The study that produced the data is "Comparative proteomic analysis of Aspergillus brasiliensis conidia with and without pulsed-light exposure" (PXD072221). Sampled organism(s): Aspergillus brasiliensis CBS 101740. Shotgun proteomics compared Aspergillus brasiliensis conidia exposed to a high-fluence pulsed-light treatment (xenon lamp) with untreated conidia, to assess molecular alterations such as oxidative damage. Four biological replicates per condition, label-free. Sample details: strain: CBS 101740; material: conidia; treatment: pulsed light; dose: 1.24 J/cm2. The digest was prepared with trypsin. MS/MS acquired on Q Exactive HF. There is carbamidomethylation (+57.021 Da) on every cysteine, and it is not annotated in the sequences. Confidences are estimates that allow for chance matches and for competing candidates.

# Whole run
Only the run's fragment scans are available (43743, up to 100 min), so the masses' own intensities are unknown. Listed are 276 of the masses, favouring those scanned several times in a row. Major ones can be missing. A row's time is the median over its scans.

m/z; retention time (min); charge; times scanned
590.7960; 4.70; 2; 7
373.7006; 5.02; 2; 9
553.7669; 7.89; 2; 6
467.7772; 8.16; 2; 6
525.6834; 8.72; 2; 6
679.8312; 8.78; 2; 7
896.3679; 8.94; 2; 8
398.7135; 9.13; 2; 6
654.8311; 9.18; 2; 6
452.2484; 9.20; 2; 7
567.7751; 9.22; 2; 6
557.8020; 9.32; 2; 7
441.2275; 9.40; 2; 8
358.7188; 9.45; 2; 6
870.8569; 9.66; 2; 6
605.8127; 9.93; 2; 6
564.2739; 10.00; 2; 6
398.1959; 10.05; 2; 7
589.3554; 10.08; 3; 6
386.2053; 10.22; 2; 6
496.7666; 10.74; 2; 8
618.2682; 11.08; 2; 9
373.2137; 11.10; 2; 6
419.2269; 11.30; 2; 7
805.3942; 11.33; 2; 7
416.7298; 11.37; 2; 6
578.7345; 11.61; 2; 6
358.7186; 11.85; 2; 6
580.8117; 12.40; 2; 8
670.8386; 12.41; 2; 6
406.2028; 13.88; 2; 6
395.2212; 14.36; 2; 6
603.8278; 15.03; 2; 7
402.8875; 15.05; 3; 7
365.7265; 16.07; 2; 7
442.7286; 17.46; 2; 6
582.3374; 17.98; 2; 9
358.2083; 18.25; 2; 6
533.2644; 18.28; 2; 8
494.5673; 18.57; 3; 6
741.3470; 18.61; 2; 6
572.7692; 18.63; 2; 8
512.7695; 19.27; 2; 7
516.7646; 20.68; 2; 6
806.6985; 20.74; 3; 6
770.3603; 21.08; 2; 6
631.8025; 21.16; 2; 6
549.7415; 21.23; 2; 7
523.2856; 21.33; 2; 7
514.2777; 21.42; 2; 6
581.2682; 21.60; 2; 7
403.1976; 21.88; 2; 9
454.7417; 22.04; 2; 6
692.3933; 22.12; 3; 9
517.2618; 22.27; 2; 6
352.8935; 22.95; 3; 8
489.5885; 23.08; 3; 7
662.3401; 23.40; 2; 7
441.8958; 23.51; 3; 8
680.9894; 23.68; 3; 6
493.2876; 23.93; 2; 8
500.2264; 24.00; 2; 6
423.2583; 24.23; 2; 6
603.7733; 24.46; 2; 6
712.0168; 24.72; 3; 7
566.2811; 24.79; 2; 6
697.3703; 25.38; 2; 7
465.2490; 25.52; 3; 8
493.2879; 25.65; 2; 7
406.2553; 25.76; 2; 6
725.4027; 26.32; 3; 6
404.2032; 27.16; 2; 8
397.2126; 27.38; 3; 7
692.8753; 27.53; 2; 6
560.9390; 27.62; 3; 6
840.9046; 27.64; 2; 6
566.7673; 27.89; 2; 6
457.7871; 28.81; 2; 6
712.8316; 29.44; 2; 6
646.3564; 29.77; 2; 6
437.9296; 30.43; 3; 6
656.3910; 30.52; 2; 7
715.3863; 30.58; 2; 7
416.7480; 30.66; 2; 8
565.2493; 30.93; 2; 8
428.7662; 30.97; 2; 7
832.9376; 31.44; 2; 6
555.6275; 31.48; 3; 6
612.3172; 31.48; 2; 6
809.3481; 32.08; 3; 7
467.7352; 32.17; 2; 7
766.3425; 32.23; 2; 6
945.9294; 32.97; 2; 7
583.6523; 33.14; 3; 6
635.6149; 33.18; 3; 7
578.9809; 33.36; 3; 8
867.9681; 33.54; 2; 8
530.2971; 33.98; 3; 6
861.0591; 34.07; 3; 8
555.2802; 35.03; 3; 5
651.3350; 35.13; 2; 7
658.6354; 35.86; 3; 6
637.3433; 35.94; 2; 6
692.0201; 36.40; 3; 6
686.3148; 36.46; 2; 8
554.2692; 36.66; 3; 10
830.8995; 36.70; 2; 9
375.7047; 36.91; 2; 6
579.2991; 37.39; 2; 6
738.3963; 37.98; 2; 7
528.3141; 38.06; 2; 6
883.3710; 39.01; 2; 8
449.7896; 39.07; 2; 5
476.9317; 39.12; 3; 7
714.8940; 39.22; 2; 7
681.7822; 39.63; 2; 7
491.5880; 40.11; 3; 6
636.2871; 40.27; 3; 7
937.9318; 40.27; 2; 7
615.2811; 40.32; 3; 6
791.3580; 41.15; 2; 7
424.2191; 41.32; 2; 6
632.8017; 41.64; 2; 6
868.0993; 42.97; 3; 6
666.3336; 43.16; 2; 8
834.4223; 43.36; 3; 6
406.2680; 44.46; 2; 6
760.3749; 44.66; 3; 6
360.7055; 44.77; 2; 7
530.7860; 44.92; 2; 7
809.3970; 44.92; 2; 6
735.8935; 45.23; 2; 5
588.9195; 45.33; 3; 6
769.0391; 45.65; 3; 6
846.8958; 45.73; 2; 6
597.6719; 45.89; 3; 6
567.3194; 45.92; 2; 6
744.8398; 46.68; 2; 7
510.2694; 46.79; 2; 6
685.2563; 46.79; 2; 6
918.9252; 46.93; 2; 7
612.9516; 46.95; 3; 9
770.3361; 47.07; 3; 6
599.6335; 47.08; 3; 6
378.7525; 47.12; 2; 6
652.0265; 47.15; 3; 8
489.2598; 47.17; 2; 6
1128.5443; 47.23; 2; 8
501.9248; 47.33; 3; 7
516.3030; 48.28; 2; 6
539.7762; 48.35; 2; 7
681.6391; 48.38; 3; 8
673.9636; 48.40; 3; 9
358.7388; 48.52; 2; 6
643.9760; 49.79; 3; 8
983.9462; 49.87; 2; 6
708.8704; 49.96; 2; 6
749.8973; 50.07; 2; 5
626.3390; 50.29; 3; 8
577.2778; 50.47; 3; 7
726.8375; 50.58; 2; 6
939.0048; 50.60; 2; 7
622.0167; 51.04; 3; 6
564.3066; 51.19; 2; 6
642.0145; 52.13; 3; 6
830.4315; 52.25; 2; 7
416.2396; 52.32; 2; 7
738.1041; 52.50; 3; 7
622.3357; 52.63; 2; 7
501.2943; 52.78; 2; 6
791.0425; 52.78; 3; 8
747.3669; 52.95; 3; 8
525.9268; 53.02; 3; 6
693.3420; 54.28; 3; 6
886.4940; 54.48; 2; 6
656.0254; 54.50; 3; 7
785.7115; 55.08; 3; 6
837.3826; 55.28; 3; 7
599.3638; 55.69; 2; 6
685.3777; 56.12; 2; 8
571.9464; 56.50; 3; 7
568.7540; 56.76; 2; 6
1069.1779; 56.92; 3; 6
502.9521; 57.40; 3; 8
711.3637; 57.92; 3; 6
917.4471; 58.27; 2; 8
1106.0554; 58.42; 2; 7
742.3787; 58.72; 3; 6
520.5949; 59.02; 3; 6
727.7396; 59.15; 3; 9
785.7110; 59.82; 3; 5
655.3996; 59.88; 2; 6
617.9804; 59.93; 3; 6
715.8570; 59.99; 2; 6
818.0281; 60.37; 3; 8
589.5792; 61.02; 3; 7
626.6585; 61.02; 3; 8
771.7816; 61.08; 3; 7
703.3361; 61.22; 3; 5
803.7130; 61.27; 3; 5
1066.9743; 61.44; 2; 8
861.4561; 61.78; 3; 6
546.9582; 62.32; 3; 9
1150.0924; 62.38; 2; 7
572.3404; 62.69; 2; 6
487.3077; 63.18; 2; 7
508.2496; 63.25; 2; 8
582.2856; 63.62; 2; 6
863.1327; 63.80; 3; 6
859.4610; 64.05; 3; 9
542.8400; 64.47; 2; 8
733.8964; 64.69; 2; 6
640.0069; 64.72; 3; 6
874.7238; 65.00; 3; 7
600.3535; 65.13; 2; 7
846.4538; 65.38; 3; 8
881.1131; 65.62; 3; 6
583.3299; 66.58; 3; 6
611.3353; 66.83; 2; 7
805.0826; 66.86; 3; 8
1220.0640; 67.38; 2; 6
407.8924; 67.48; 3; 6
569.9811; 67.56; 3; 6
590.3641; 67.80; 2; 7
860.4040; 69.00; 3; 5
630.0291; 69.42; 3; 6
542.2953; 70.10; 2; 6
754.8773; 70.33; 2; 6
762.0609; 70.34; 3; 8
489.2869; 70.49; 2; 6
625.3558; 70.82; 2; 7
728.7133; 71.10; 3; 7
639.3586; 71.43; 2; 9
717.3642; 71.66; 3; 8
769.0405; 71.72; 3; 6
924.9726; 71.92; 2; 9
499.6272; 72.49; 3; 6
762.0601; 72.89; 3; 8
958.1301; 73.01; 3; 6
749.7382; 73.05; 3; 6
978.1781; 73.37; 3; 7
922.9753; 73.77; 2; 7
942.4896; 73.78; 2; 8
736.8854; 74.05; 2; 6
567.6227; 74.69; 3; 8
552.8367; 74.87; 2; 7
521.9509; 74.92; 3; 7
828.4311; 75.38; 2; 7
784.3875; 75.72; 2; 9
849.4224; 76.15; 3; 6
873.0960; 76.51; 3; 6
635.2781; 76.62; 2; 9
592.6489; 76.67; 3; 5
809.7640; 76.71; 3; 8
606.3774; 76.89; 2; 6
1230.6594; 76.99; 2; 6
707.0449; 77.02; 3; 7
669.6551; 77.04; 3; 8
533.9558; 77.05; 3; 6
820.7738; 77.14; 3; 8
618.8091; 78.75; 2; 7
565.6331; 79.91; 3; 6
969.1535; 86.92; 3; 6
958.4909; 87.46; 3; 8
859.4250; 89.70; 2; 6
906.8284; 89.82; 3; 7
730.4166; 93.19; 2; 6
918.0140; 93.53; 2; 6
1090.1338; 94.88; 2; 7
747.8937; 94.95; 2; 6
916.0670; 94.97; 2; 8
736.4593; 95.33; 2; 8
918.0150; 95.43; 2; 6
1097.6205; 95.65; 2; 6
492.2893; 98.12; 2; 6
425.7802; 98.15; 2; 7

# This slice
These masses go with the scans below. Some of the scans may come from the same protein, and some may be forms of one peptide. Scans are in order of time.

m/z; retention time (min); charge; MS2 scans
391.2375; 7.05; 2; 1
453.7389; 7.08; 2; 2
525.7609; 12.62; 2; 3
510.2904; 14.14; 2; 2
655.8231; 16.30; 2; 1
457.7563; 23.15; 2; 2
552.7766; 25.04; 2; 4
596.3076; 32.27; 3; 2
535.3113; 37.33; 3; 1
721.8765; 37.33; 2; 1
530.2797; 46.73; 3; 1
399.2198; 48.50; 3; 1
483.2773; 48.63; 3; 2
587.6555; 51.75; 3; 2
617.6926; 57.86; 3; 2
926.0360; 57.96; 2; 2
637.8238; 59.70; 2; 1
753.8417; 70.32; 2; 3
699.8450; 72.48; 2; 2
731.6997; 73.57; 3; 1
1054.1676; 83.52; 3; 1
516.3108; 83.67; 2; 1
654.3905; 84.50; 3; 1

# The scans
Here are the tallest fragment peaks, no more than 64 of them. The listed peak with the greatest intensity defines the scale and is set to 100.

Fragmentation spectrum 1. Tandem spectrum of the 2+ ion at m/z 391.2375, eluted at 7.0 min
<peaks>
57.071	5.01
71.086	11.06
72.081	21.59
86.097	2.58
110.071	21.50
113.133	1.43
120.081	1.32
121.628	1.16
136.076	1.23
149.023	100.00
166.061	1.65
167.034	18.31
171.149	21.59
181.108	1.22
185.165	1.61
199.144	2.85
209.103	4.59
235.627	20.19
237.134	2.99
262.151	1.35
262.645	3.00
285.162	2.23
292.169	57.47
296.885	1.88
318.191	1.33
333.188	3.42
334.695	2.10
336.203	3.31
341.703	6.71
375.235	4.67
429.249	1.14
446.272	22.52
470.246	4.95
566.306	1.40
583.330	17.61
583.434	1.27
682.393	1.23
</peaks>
Peak assignments: 375.235 [y3 +SRL], 446.272 [y4 +A], 583.330 [y5 +H], 292.169 [y5 2+], 682.393 [y6 +V], 341.703 [y6 2+], 199.144 [b2 +VV], 336.203 [b3 +H], 429.249 [y4-NH3], 566.306 [y5-NH3], 333.188 [y6-NH3 2+], 318.191 [b3-H2O], 171.149 [a2], 181.108 [internal HA-CO], 209.103 [internal HA], 237.134 [internal VH], 72.081 [imm(V)], 86.097 [imm(L/I)], 110.071 [imm(H)]
Peptide: VVHASRL [98%]
Source protein: Translation initiation factor 5A-like N-terminal domain-containing protein (ASPBRDRAFT_29489, A0A1L9ULJ6)

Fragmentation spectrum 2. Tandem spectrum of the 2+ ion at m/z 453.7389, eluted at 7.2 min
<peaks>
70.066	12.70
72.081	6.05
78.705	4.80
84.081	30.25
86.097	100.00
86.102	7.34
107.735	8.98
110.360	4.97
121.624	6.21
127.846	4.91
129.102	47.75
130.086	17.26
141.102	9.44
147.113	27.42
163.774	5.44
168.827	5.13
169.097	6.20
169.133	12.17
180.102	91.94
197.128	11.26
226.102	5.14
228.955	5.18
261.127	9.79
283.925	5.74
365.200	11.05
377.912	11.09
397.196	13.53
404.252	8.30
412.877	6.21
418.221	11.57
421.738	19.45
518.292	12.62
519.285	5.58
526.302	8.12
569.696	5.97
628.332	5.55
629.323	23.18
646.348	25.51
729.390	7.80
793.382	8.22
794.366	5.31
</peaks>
Peak assignments: 147.113 [y1 +K], 404.252 [y4 +SGL], 518.292 [y5 +N], 646.348 [y6 +Q], 793.382 [y7 +M(ox)], 397.196 [y7 2+], 261.127 [b2 +LM(ox)], 129.102 [y1-H2O], 130.086 [y1-NH3], 628.332 [y6-H2O], 629.323 [y6-NH3], 729.390 [y7-CH4SO], 365.200 [y7-CH4SO 2+], 197.128 [b2-CH4SO], 421.738 [precursor-CH4SO 2+], 84.081 [imm(K-NH3)], 86.097 [imm(L/I)]
Peptide: LM(ox)QNSGLK [99%]
Source protein: Thiamine-binding protein domain-containing protein (ASPBRDRAFT_37067, A0A1L9V1Q7)

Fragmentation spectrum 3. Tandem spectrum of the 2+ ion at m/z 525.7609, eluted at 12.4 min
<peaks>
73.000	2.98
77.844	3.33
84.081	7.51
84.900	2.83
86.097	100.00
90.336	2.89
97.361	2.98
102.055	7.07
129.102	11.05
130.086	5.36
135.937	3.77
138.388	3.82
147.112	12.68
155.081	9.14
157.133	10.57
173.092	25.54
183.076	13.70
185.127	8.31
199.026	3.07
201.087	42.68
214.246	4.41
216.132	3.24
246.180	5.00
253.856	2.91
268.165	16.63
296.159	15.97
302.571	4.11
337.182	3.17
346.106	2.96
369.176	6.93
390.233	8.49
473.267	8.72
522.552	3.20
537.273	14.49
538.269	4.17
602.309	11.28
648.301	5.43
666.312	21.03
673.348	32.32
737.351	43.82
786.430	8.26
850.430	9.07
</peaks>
Peak assignments: 147.112 [y1 +K], 246.180 [y2 +V], 390.233 [y4 +GS], 537.273 [y5 +M(ox)], 666.312 [y6 +E], 737.351 [y7 +A], 369.176 [y7 2+], 850.430 [y8 +I], 201.087 [b2 +EA], 129.102 [y1-H2O], 130.086 [y1-NH3], 473.267 [y5-CH4SO], 602.309 [y6-CH4SO], 648.301 [y6-H2O], 673.348 [y7-CH4SO], 786.430 [y8-CH4SO], 183.076 [b2-H2O], 296.159 [b3-H2O], 102.055 [a1], 173.092 [a2], 157.133 [internal AI-CO], 185.127 [internal AI], 84.081 [imm(K-NH3)], 86.097 [imm(L/I)]
Peptide: EAIAEM(ox)GSVK [99%]
Source protein: Small ribosomal subunit protein uS7 domain-containing protein (ASPBRDRAFT_72734, A0A1L9URN2)

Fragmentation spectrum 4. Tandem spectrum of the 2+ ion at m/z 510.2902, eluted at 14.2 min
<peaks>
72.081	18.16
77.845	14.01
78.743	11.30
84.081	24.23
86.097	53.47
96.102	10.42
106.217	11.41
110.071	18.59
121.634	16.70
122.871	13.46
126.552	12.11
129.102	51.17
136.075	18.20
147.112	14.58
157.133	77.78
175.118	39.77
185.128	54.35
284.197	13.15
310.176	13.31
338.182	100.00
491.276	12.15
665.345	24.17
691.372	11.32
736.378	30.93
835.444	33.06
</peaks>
Peak assignments: 147.112 [y1 +K], 491.276 [y5], 665.345 [y7 +SS], 736.378 [y8 +A], 835.444 [y9 +V], 185.128 [b2 +AI], 284.197 [b3 +V], 129.102 [y1-H2O], 157.133 [a2], 72.081 [imm(V)], 84.081 [imm(K-NH3)], 86.097 [imm(L/I)]
Peptide: AIVASSTGSVK [99%]
Source protein: Pre-mRNA-processing factor 19 (ASPBRDRAFT_24909, A0A1L9UZY6)

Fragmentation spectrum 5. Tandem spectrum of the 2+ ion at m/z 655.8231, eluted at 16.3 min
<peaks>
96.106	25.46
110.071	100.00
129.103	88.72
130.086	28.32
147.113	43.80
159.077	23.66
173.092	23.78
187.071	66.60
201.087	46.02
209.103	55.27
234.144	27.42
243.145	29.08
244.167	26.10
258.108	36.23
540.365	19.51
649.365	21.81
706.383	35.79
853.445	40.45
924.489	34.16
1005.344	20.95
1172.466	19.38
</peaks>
Peak assignments: 147.113 [y1 +K], 244.167 [y2 +P], 649.365 [y5 +YNK], 706.383 [y6 +G], 853.445 [y7 +F], 924.489 [y8 +A], 187.071 [b2 +GE], 258.108 [b3 +A], 129.103 [y1-H2O], 130.086 [y1-NH3], 159.077 [a2], 173.092 [internal EA-CO], 201.087 [internal EA], 243.145 [internal NK]
Peptide: GEAEAFGYNKPK [99%]
Source protein: 2-oxoglutarate dehydrogenase, mitochondrial (ASPBRDRAFT_43970, A0A1L9UH99)

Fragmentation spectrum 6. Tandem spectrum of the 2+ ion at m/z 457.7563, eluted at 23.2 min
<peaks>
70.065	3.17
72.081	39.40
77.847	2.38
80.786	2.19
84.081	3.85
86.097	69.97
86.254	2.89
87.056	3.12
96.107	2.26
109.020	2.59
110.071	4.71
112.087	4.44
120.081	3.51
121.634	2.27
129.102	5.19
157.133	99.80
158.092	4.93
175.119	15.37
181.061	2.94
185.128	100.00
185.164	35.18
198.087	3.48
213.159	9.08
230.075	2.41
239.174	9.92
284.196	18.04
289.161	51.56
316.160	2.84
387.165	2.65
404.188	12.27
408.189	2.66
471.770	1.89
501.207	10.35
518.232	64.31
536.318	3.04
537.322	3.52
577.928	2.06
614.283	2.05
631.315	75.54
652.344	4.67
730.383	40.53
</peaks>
Peak assignments: 175.119 [y1 +R], 289.161 [y3 +GG], 404.188 [y4 +D], 518.232 [y5 +N], 631.315 [y6 +I], 316.160 [y6 2+], 730.383 [y7 +V], 185.128 [b2 +AL], 284.196 [b3 +V], 158.092 [y1-NH3], 387.165 [y4-NH3], 501.207 [y5-NH3], 614.283 [y6-NH3], 157.133 [a2], 185.164 [internal LV-CO], 213.159 [internal LV], 230.075 [internal ND], 72.081 [imm(V)], 86.097 [imm(L/I)], 87.056 [imm(N)], 112.087 [imm(R-NH3)]
Peptide: ALVINDGGR [99%]
Source protein: Translation initiation factor 5A-like N-terminal domain-containing protein (ASPBRDRAFT_29489, A0A1L9ULJ6)

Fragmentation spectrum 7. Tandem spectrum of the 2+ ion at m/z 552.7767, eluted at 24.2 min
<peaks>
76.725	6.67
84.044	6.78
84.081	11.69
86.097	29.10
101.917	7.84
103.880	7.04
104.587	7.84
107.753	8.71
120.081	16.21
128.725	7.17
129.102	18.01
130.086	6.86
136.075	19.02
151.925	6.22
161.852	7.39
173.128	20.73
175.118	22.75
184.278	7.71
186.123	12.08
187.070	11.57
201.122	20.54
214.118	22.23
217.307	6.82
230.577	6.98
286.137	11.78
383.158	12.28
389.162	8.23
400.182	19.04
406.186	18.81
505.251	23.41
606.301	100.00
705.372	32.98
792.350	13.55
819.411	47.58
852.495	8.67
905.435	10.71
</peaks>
Peak assignments: 175.118 [y1 +R], 406.186 [y3 +AC], 505.251 [y4 +V], 606.301 [y5 +T], 705.372 [y6 +V], 819.411 [y7 +N], 187.070 [b2 +AD], 286.137 [b3 +V], 400.182 [b4 +N], 389.162 [y3-NH3], 383.158 [b4-NH3], 173.128 [internal VT-CO], 186.123 [internal VN-CO], 201.122 [internal VT], 214.118 [internal VN]
Peptide: ADVNVTVACR [99%]
Source protein: Saccharopine dehydrogenase [NADP(+), L-glutamate-forming] (ASPBRDRAFT_75673, A0A1L9UHD6)

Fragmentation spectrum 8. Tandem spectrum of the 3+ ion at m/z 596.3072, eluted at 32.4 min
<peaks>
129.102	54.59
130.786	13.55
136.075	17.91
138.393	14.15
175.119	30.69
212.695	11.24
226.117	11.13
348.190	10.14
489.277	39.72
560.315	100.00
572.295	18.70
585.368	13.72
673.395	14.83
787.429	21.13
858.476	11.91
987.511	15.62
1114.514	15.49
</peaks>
Peak assignments: 175.119 [y1 +R], 489.277 [y4 +SVQ], 560.315 [y5 +A], 673.395 [y6 +I], 787.429 [y7 +N], 858.476 [y8 +A], 987.511 [y9 +E], 572.295 [b5], 1114.514 [b10], 226.117 [internal QP]
Peptide: TDKVQPMEANIASVQR [99%]
Source protein: Thiamine-binding protein domain-containing protein (ASPBRDRAFT_37067, A0A1L9V1Q7)

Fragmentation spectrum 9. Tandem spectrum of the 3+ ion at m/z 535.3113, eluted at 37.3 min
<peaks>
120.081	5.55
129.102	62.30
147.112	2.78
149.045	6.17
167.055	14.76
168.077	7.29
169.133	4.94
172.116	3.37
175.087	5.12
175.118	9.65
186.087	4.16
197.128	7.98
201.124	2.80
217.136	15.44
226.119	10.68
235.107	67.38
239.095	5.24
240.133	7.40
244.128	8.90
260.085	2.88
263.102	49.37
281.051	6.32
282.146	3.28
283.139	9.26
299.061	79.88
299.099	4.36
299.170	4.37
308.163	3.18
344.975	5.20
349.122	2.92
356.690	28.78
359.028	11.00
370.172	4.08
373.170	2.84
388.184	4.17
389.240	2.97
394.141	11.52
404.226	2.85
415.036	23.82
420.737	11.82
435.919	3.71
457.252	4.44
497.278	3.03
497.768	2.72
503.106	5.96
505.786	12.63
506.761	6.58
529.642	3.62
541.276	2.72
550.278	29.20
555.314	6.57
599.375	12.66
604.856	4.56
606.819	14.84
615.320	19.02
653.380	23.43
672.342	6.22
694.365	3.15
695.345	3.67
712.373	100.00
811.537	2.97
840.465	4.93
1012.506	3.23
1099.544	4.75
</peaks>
Peak assignments: 175.118 [y1 +R], 457.252 [y7 2+], 505.786 [y8 2+ +P], 555.314 [y9 2+ +V], 604.856 [y10 2+ +V], 653.380 [y11 2+ +P], 435.919 [y11 3+], 186.087 [b2 +QG], 299.170 [b3 +L], 497.278 [y8-NH3 2+], 168.077 [b2-H2O], 282.146 [b3-NH3], 120.081 [imm(F)]
Peptide: QGLPVVPQGHLFRR [90%]
Source protein: Translation initiation factor 5A-like N-terminal domain-containing protein (ASPBRDRAFT_29489, A0A1L9ULJ6)
Probable co-eluting peptide: DFMLSGDKPPNAASR [z=3] - 263.102 [b2], 394.141 [b3], 404.226 [y4], 615.320 [y6], 712.373 [y7], 840.465 [y8], 1099.544 [y11]

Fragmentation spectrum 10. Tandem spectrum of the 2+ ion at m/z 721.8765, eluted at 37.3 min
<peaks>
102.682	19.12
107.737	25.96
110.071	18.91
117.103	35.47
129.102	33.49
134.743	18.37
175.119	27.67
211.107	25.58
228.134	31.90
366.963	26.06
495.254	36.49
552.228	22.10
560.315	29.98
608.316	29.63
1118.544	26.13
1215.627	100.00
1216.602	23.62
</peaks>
Against scan 8, the neutral mass is about 344.16 Da lighter. The peaks in common include that scan's y1 and y5. Moved by the same mass: scan 8's b5 to 228.134 (b2 here).
Peak assignments: 175.119 [y1 +R], 560.315 [y5], 1118.544 [y10], 1215.627 [y11 +P], 608.316 [y11 2+], 228.134 [b2 +VQ], 211.107 [b2-NH3]
Peptide: VQPMEANIASVQR [90%]
Source protein: Thiamine-binding protein domain-containing protein (ASPBRDRAFT_37067, A0A1L9V1Q7)

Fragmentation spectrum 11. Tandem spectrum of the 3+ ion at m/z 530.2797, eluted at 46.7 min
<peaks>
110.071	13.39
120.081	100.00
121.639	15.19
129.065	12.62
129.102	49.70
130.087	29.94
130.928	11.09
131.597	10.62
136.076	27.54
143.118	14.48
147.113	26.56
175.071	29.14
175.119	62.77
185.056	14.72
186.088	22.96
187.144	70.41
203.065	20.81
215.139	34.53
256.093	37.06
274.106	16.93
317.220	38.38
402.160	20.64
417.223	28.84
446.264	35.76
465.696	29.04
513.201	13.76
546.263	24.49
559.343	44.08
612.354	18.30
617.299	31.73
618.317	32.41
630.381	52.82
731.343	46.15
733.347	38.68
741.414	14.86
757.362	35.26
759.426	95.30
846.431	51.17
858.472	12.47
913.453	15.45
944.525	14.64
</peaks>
Peak assignments: 175.119 [y1 +R], 417.223 [y3 +NQ], 546.263 [y4 +E], 617.299 [y5 +A], 731.343 [y6 +N], 612.354 [b5], 759.426 [b6 +F], 858.472 [b7 +V], 741.414 [b6-H2O], 120.081 [imm(F)]
Peptide: KPWLSFVNAENQR [99%]
Source protein: Casein kinase II subunit alpha (ASPBRDRAFT_30035, A0A1L9UIW5)
Probable co-eluting peptide: DSAQQDGQEALEGLK [z=3] - 147.113 [y1], 203.065 [b2], 274.106 [b3], 317.220 [y3], 402.160 [b4], 446.264 [y4], 559.343 [y5], 630.381 [y6]

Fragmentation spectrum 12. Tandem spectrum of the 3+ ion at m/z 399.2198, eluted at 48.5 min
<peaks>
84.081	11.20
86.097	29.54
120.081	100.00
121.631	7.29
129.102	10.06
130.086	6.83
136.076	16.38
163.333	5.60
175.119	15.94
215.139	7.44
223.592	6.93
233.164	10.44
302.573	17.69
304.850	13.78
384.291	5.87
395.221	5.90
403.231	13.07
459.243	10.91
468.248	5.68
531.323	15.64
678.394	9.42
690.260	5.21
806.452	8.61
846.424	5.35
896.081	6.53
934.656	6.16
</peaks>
Peak assignments: 175.119 [y1 +R], 403.231 [y3 +LD], 531.323 [y4 +K], 678.394 [y5 +F], 806.452 [y6 +Q], 468.248 [y7 2+ +E], 395.221 [y6-NH3 2+], 459.243 [y7-H2O 2+], 233.164 [a2], 84.081 [imm(K-NH3)], 86.097 [imm(L/I)], 120.081 [imm(F)]
Peptide: FLEQFKLDR [99%]
Source protein: T-complex protein 1 subunit zeta (ASPBRDRAFT_177973, A0A1L9UK54)

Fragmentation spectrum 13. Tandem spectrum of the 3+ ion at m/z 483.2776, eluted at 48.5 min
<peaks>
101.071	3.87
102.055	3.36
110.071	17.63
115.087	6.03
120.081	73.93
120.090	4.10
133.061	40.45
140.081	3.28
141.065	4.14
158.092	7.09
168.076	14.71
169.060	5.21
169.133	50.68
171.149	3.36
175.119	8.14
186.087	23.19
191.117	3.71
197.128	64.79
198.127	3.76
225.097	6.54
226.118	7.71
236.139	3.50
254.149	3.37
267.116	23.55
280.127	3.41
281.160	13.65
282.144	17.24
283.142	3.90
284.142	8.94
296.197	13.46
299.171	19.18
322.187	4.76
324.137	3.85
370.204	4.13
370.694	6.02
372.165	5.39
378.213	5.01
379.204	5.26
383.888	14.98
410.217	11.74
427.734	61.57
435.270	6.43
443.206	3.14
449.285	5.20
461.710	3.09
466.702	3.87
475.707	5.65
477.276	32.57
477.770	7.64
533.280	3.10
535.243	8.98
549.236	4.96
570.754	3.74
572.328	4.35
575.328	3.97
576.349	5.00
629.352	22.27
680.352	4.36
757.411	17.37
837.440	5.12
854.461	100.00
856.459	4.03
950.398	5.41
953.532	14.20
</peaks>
Against scan 9, the neutral mass is about 156.10 Da lighter. Shared peaks include that scan's b2, b3 and y1. Shifted by that mass, divided by the ion's charge: scan 9's y7 2+ to 379.204 (y6 2+ here), y8 2+ to 427.734 (y7 2+ here), y11 2+ to 575.328 (y10 2+ here), y11 3+ to 383.888 (y10 3+ here).
Peak assignments: 175.119 [y1 +R], 322.187 [y2 +F], 435.270 [y3 +L], 572.328 [y4 +H], 629.352 [y5 +G], 757.411 [y6 +Q], 379.204 [y6 2+], 854.461 [y7 +P], 427.734 [y7 2+], 953.532 [y8 +V], 575.328 [y10 2+ +PV], 383.888 [y10 3+], 186.087 [b2 +QG], 299.171 [b3 +L], 370.694 [y6-NH3 2+], 837.440 [y7-NH3], 168.076 [b2-H2O], 169.060 [b2-NH3], 281.160 [b3-H2O], 282.144 [b3-NH3], 378.213 [b4-H2O], 576.349 [b6-H2O], 101.071 [a1], 158.092 [a2], 169.133 [internal PV-CO], 197.128 [internal PV], 226.118 [internal PQ], 283.142 [internal PQG], 296.197 [internal PVV], 533.280 [internal PQGHL], 680.352 [internal PQGHLF], 110.071 [imm(H)], 120.081 [imm(F)]
Peptide: QGLPVVPQGHLFR [99%]
Source protein: Translation initiation factor 5A-like N-terminal domain-containing protein (ASPBRDRAFT_29489, A0A1L9ULJ6)

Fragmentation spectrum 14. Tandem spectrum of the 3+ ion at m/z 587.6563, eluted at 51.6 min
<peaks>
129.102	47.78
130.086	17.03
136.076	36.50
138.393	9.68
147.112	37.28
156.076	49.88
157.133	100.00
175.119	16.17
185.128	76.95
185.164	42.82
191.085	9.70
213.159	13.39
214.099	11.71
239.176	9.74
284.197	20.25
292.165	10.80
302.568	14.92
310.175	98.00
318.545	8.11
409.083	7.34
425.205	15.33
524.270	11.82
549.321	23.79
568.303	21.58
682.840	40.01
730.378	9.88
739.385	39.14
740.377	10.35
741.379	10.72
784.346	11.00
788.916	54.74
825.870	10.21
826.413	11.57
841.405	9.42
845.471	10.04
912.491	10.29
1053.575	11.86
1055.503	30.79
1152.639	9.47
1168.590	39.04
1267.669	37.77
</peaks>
Compared with scan 6, this peptide measures about 846.45 Da heavier. Shared peaks include scan 6's b2 and b3. Shifted by that mass, divided by the ion's charge: scan 6's y6 2+ to 739.385 (y13 2+ here).
Peak assignments: 147.112 [y1 +K], 310.175 [y2 +Y], 425.205 [y3 +D], 524.270 [y4 +V], 568.303 [y10 2+], 682.840 [y12 2+ +ND], 739.385 [y13 2+ +I], 788.916 [y14 2+ +V], 845.471 [y15 2+ +L], 185.128 [b2 +AL], 284.197 [b3 +V], 129.102 [y1-H2O], 130.086 [y1-NH3], 292.165 [y2-H2O], 730.378 [y13-H2O 2+], 157.133 [a2], 185.164 [internal LV-CO], 213.159 [internal LV], 136.076 [imm(Y)]
Peptide: ALVINDGGRELVVDYK [99%]
Source protein: Translation initiation factor 5A-like N-terminal domain-containing protein (ASPBRDRAFT_29489, A0A1L9ULJ6)

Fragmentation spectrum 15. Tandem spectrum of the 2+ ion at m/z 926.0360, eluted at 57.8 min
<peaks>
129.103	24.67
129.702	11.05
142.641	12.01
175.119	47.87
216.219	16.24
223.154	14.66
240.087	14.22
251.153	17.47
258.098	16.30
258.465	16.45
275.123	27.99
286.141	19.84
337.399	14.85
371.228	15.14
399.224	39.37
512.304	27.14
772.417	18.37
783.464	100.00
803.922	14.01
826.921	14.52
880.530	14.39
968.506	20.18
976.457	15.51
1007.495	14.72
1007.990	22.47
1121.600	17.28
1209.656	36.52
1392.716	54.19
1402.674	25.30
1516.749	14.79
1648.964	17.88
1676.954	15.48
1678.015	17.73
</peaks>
Peak assignments: 175.119 [y1 +R], 772.417 [y6], 783.464 [y13 2+], 286.141 [b3 +IGD], 399.224 [b4 +I], 512.304 [b5 +L], 1676.954 [b15], 968.506 [y8-NH3], 1209.656 [y10-NH3], 371.228 [a4], 1648.964 [a15]
Peptide: IGDILILQGRPCQVIR [90%]
Source protein: Translation initiation factor 5A-like N-terminal domain-containing protein (ASPBRDRAFT_29489, A0A1L9ULJ6)

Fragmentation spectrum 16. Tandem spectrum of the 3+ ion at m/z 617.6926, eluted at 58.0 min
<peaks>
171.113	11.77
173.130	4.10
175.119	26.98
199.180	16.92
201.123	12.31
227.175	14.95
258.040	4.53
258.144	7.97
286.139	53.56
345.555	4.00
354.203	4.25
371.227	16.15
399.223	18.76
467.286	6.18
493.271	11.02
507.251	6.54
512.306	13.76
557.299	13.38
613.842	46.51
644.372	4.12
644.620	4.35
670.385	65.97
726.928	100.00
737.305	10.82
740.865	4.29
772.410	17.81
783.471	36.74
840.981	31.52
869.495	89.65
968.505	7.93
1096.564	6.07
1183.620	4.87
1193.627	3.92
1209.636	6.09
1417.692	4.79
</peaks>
The same neutral mass as scan 15, at another charge and at about the same time. Shared peaks include that scan's b3, b4, b5, y1, y6 and y13 2+.
Peak assignments: 175.119 [y1 +R], 772.410 [y6], 493.271 [y8 2+ +GR], 557.299 [y9 2+ +Q], 613.842 [y10 2+ +L], 670.385 [y11 2+ +I], 726.928 [y12 2+ +L], 783.471 [y13 2+ +I], 840.981 [y14 2+ +D], 869.495 [y15 2+ +G], 171.113 [b2 +IG], 286.139 [b3 +D], 399.223 [b4 +I], 512.306 [b5 +L], 968.505 [y8-NH3], 1096.564 [y9-NH3], 258.144 [a3], 371.227 [a4], 199.180 [internal IL-CO], 227.175 [internal IL]
Peptide: IGDILILQGRPCQVIR [99%]
Source protein: Translation initiation factor 5A-like N-terminal domain-containing protein (ASPBRDRAFT_29489, A0A1L9ULJ6)

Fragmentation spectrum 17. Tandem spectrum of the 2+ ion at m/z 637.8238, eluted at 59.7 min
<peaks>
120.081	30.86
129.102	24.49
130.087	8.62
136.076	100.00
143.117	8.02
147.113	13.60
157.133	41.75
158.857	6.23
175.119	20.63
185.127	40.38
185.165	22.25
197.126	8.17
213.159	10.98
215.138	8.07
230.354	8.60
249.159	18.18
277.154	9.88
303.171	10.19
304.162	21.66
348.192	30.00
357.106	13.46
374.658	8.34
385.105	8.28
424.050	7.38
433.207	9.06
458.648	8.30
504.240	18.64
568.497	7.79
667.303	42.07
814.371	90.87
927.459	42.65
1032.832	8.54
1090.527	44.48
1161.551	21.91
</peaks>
Peak assignments: 175.119 [y1 +R], 304.162 [y2 +E], 433.207 [y3 +E], 504.240 [y4 +A], 667.303 [y5 +Y], 814.371 [y6 +F], 927.459 [y7 +L], 1090.527 [y8 +Y], 1161.551 [y9 +A], 185.127 [b2 +IA], 348.192 [b3 +Y], 157.133 [a2], 249.159 [internal YL-CO], 277.154 [internal YL], 120.081 [imm(F)], 136.076 [imm(Y)]
Peptide: IAYLFYAEER [99%]
Source protein: HMG box domain-containing protein (ASPBRDRAFT_29120, A0A1L9UQQ8)

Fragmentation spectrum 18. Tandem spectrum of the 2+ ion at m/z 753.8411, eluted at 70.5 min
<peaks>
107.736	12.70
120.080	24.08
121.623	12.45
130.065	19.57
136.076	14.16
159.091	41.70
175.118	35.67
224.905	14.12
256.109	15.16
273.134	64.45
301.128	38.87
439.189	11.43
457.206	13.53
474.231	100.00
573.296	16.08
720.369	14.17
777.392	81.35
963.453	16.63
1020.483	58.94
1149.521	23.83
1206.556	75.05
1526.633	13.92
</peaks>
Peak assignments: none made
Peptide: unidentified

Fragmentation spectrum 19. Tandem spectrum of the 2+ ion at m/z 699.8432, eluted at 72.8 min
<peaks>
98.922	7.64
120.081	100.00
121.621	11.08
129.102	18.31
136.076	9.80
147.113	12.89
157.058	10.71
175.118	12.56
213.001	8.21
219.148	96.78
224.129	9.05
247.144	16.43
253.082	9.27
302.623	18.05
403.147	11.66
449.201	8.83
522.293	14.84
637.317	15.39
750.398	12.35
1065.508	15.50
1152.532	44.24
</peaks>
Peak assignments: 147.113 [y1 +K], 522.293 [y4 +FLD], 637.317 [y5 +D], 750.398 [y6 +I], 1065.508 [y9 +DEA], 1152.532 [y10 +S], 247.144 [b2 +FV], 449.201 [b4 +SD], 129.102 [y1-H2O], 219.148 [a2], 403.147 [internal SDEA], 120.081 [imm(F)]
Peptide: FVSDEAIDFLDK [99%]
Source protein: Casein kinase II subunit alpha (ASPBRDRAFT_30035, A0A1L9UIW5)

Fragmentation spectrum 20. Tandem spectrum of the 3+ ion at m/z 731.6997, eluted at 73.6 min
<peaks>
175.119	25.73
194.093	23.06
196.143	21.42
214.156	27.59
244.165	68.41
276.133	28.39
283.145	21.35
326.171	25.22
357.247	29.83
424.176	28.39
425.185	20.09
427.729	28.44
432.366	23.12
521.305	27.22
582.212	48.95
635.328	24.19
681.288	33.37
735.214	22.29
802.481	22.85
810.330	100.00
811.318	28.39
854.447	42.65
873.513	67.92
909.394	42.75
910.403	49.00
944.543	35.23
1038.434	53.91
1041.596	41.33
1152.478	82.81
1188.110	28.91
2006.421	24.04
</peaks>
Peak assignments: 244.165 [y2 +PK], 357.247 [y3 +L], 802.481 [y7], 873.513 [y8 +A], 944.543 [y9 +A], 1041.596 [y10 +P], 521.305 [y10 2+], 582.212 [b5], 681.288 [b6 +V], 810.330 [b7 +E], 909.394 [b8 +V], 1038.434 [b9 +E], 1152.478 [b10 +N], 910.403 [b17-NH3 2+], 276.133 [internal FQ]
Peptide: (ac)-SEHGEVEVENPAAAFQVLPK [99%]
Source protein: Small ribosomal subunit protein uS7 domain-containing protein (ASPBRDRAFT_72734, A0A1L9URN2)

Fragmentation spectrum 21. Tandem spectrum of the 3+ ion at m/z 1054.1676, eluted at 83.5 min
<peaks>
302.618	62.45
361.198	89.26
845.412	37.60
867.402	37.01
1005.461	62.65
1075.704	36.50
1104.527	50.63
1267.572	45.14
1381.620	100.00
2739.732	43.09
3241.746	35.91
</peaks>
Peak assignments: 361.198 [y2 +WR], 845.412 [y7], 1005.461 [y8 +C], 1104.527 [y9 +V], 1267.572 [y10 +Y], 1381.620 [b13]
Peptide: SIDAPVFHVNADDVEAVNYVCQVAADWR [60%]
Source protein: 2-oxoglutarate dehydrogenase, mitochondrial (ASPBRDRAFT_43970, A0A1L9UH99), if the peptide is right

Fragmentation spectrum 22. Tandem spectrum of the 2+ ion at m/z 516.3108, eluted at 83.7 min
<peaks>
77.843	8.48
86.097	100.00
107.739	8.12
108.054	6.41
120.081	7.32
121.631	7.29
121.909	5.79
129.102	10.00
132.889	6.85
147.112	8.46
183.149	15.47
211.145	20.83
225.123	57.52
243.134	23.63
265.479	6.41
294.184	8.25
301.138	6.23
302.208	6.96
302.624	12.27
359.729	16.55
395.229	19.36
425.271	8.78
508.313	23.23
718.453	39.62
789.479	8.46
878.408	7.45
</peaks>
Peak assignments: 147.112 [y1 +K], 294.184 [y2 +F], 395.229 [y3 +T], 508.313 [y4 +I], 718.453 [y6 +PI], 359.729 [y6 2+], 789.479 [y7 +A], 243.134 [b2 +(ac)-SI], 129.102 [y1-H2O], 225.123 [b2-H2O], 183.149 [internal PI-CO], 211.145 [internal PI], 86.097 [imm(L/I)], 120.081 [imm(F)]
Peptide: (ac)-SIAPIITFK [99%]
Source protein: Pru domain-containing protein (ASPBRDRAFT_149654, A0A1L9UQ08)

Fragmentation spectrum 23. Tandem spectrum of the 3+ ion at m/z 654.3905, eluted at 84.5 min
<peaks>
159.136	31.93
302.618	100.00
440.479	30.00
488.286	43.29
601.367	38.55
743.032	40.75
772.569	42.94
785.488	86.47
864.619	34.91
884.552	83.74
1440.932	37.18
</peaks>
Peak assignments: 488.286 [y4], 601.367 [y5 +L], 785.488 [y7 +AL], 884.552 [y8 +V]
Peptide: ILQNLAGGPNVVALLDVVR [60%]
Source protein: Casein kinase II subunit alpha (ASPBRDRAFT_30035, A0A1L9UIW5), if the peptide is right

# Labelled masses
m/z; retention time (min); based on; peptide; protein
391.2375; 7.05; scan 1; VVHASRL; Translation initiation factor 5A-like N-terminal domain-containing protein (A0A1L9ULJ6)
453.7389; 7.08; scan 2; LM(ox)QNSGLK; Thiamine-binding protein domain-containing protein (A0A1L9V1Q7)
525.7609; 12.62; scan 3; EAIAEM(ox)GSVK; Small ribosomal subunit protein uS7 domain-containing protein (A0A1L9URN2)
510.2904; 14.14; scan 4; AIVASSTGSVK; Pre-mRNA-processing factor 19 (A0A1L9UZY6)
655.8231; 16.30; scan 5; GEAEAFGYNKPK; 2-oxoglutarate dehydrogenase, mitochondrial (A0A1L9UH99)
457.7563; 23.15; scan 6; ALVINDGGR; Translation initiation factor 5A-like N-terminal domain-containing protein (A0A1L9ULJ6)
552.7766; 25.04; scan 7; ADVNVTVACR; Saccharopine dehydrogenase [NADP(+), L-glutamate-forming] (A0A1L9UHD6)
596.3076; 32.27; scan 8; TDKVQPMEANIASVQR; Thiamine-binding protein domain-containing protein (A0A1L9V1Q7)
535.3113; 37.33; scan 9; QGLPVVPQGHLFRR; Translation initiation factor 5A-like N-terminal domain-containing protein (A0A1L9ULJ6)
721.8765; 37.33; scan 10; VQPMEANIASVQR; Thiamine-binding protein domain-containing protein (A0A1L9V1Q7)
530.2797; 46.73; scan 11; KPWLSFVNAENQR; Casein kinase II subunit alpha (A0A1L9UIW5)
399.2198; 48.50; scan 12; FLEQFKLDR; T-complex protein 1 subunit zeta (A0A1L9UK54)
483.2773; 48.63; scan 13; QGLPVVPQGHLFR; Translation initiation factor 5A-like N-terminal domain-containing protein (A0A1L9ULJ6)
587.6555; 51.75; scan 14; ALVINDGGRELVVDYK; Translation initiation factor 5A-like N-terminal domain-containing protein (A0A1L9ULJ6)
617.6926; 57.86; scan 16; IGDILILQGRPCQVIR; Translation initiation factor 5A-like N-terminal domain-containing protein (A0A1L9ULJ6)
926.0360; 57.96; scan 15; IGDILILQGRPCQVIR; Translation initiation factor 5A-like N-terminal domain-containing protein (A0A1L9ULJ6)
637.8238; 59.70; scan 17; IAYLFYAEER; HMG box domain-containing protein (A0A1L9UQQ8)
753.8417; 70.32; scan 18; unassigned; -
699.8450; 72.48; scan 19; FVSDEAIDFLDK; Casein kinase II subunit alpha (A0A1L9UIW5)
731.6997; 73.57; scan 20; (ac)-SEHGEVEVENPAAAFQVLPK; Small ribosomal subunit protein uS7 domain-containing protein (A0A1L9URN2)
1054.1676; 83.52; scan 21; SIDAPVFHVNADDVEAVNYVCQVAADWR (uncertain); 2-oxoglutarate dehydrogenase, mitochondrial (A0A1L9UH99), if the peptide is right
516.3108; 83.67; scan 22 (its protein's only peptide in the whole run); (ac)-SIAPIITFK; Pru domain-containing protein (A0A1L9UQ08) (rests on one peptide)
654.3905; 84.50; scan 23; ILQNLAGGPNVVALLDVVR (uncertain); Casein kinase II subunit alpha (A0A1L9UIW5), if the peptide is right

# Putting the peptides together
- Scans 1, 6, 9, 13, 14, 15 and 16: 6 peptides of Translation initiation factor 5A-like N-terminal domain-containing protein (ASPBRDRAFT_29489, A0A1L9ULJ6). These scans cover residues 403-418, 489-502 and 516-538 of its 538 residues.
- Scans 2, 8 and 10: 3 peptides of Thiamine-binding protein domain-containing protein (ASPBRDRAFT_37067, A0A1L9V1Q7). These scans cover residues 40-47 and 93-108 of its 112 residues.
- Scans 3 and 20: 2 peptides of Small ribosomal subunit protein uS7 domain-containing protein (ASPBRDRAFT_72734, A0A1L9URN2). These scans cover residues 2-31 of its 215 residues.
- Scans 11 and 19: 2 peptides of Casein kinase II subunit alpha (ASPBRDRAFT_30035, A0A1L9UIW5). These scans cover residues 272-296 of its 335 residues. Scan 23 may belong here too.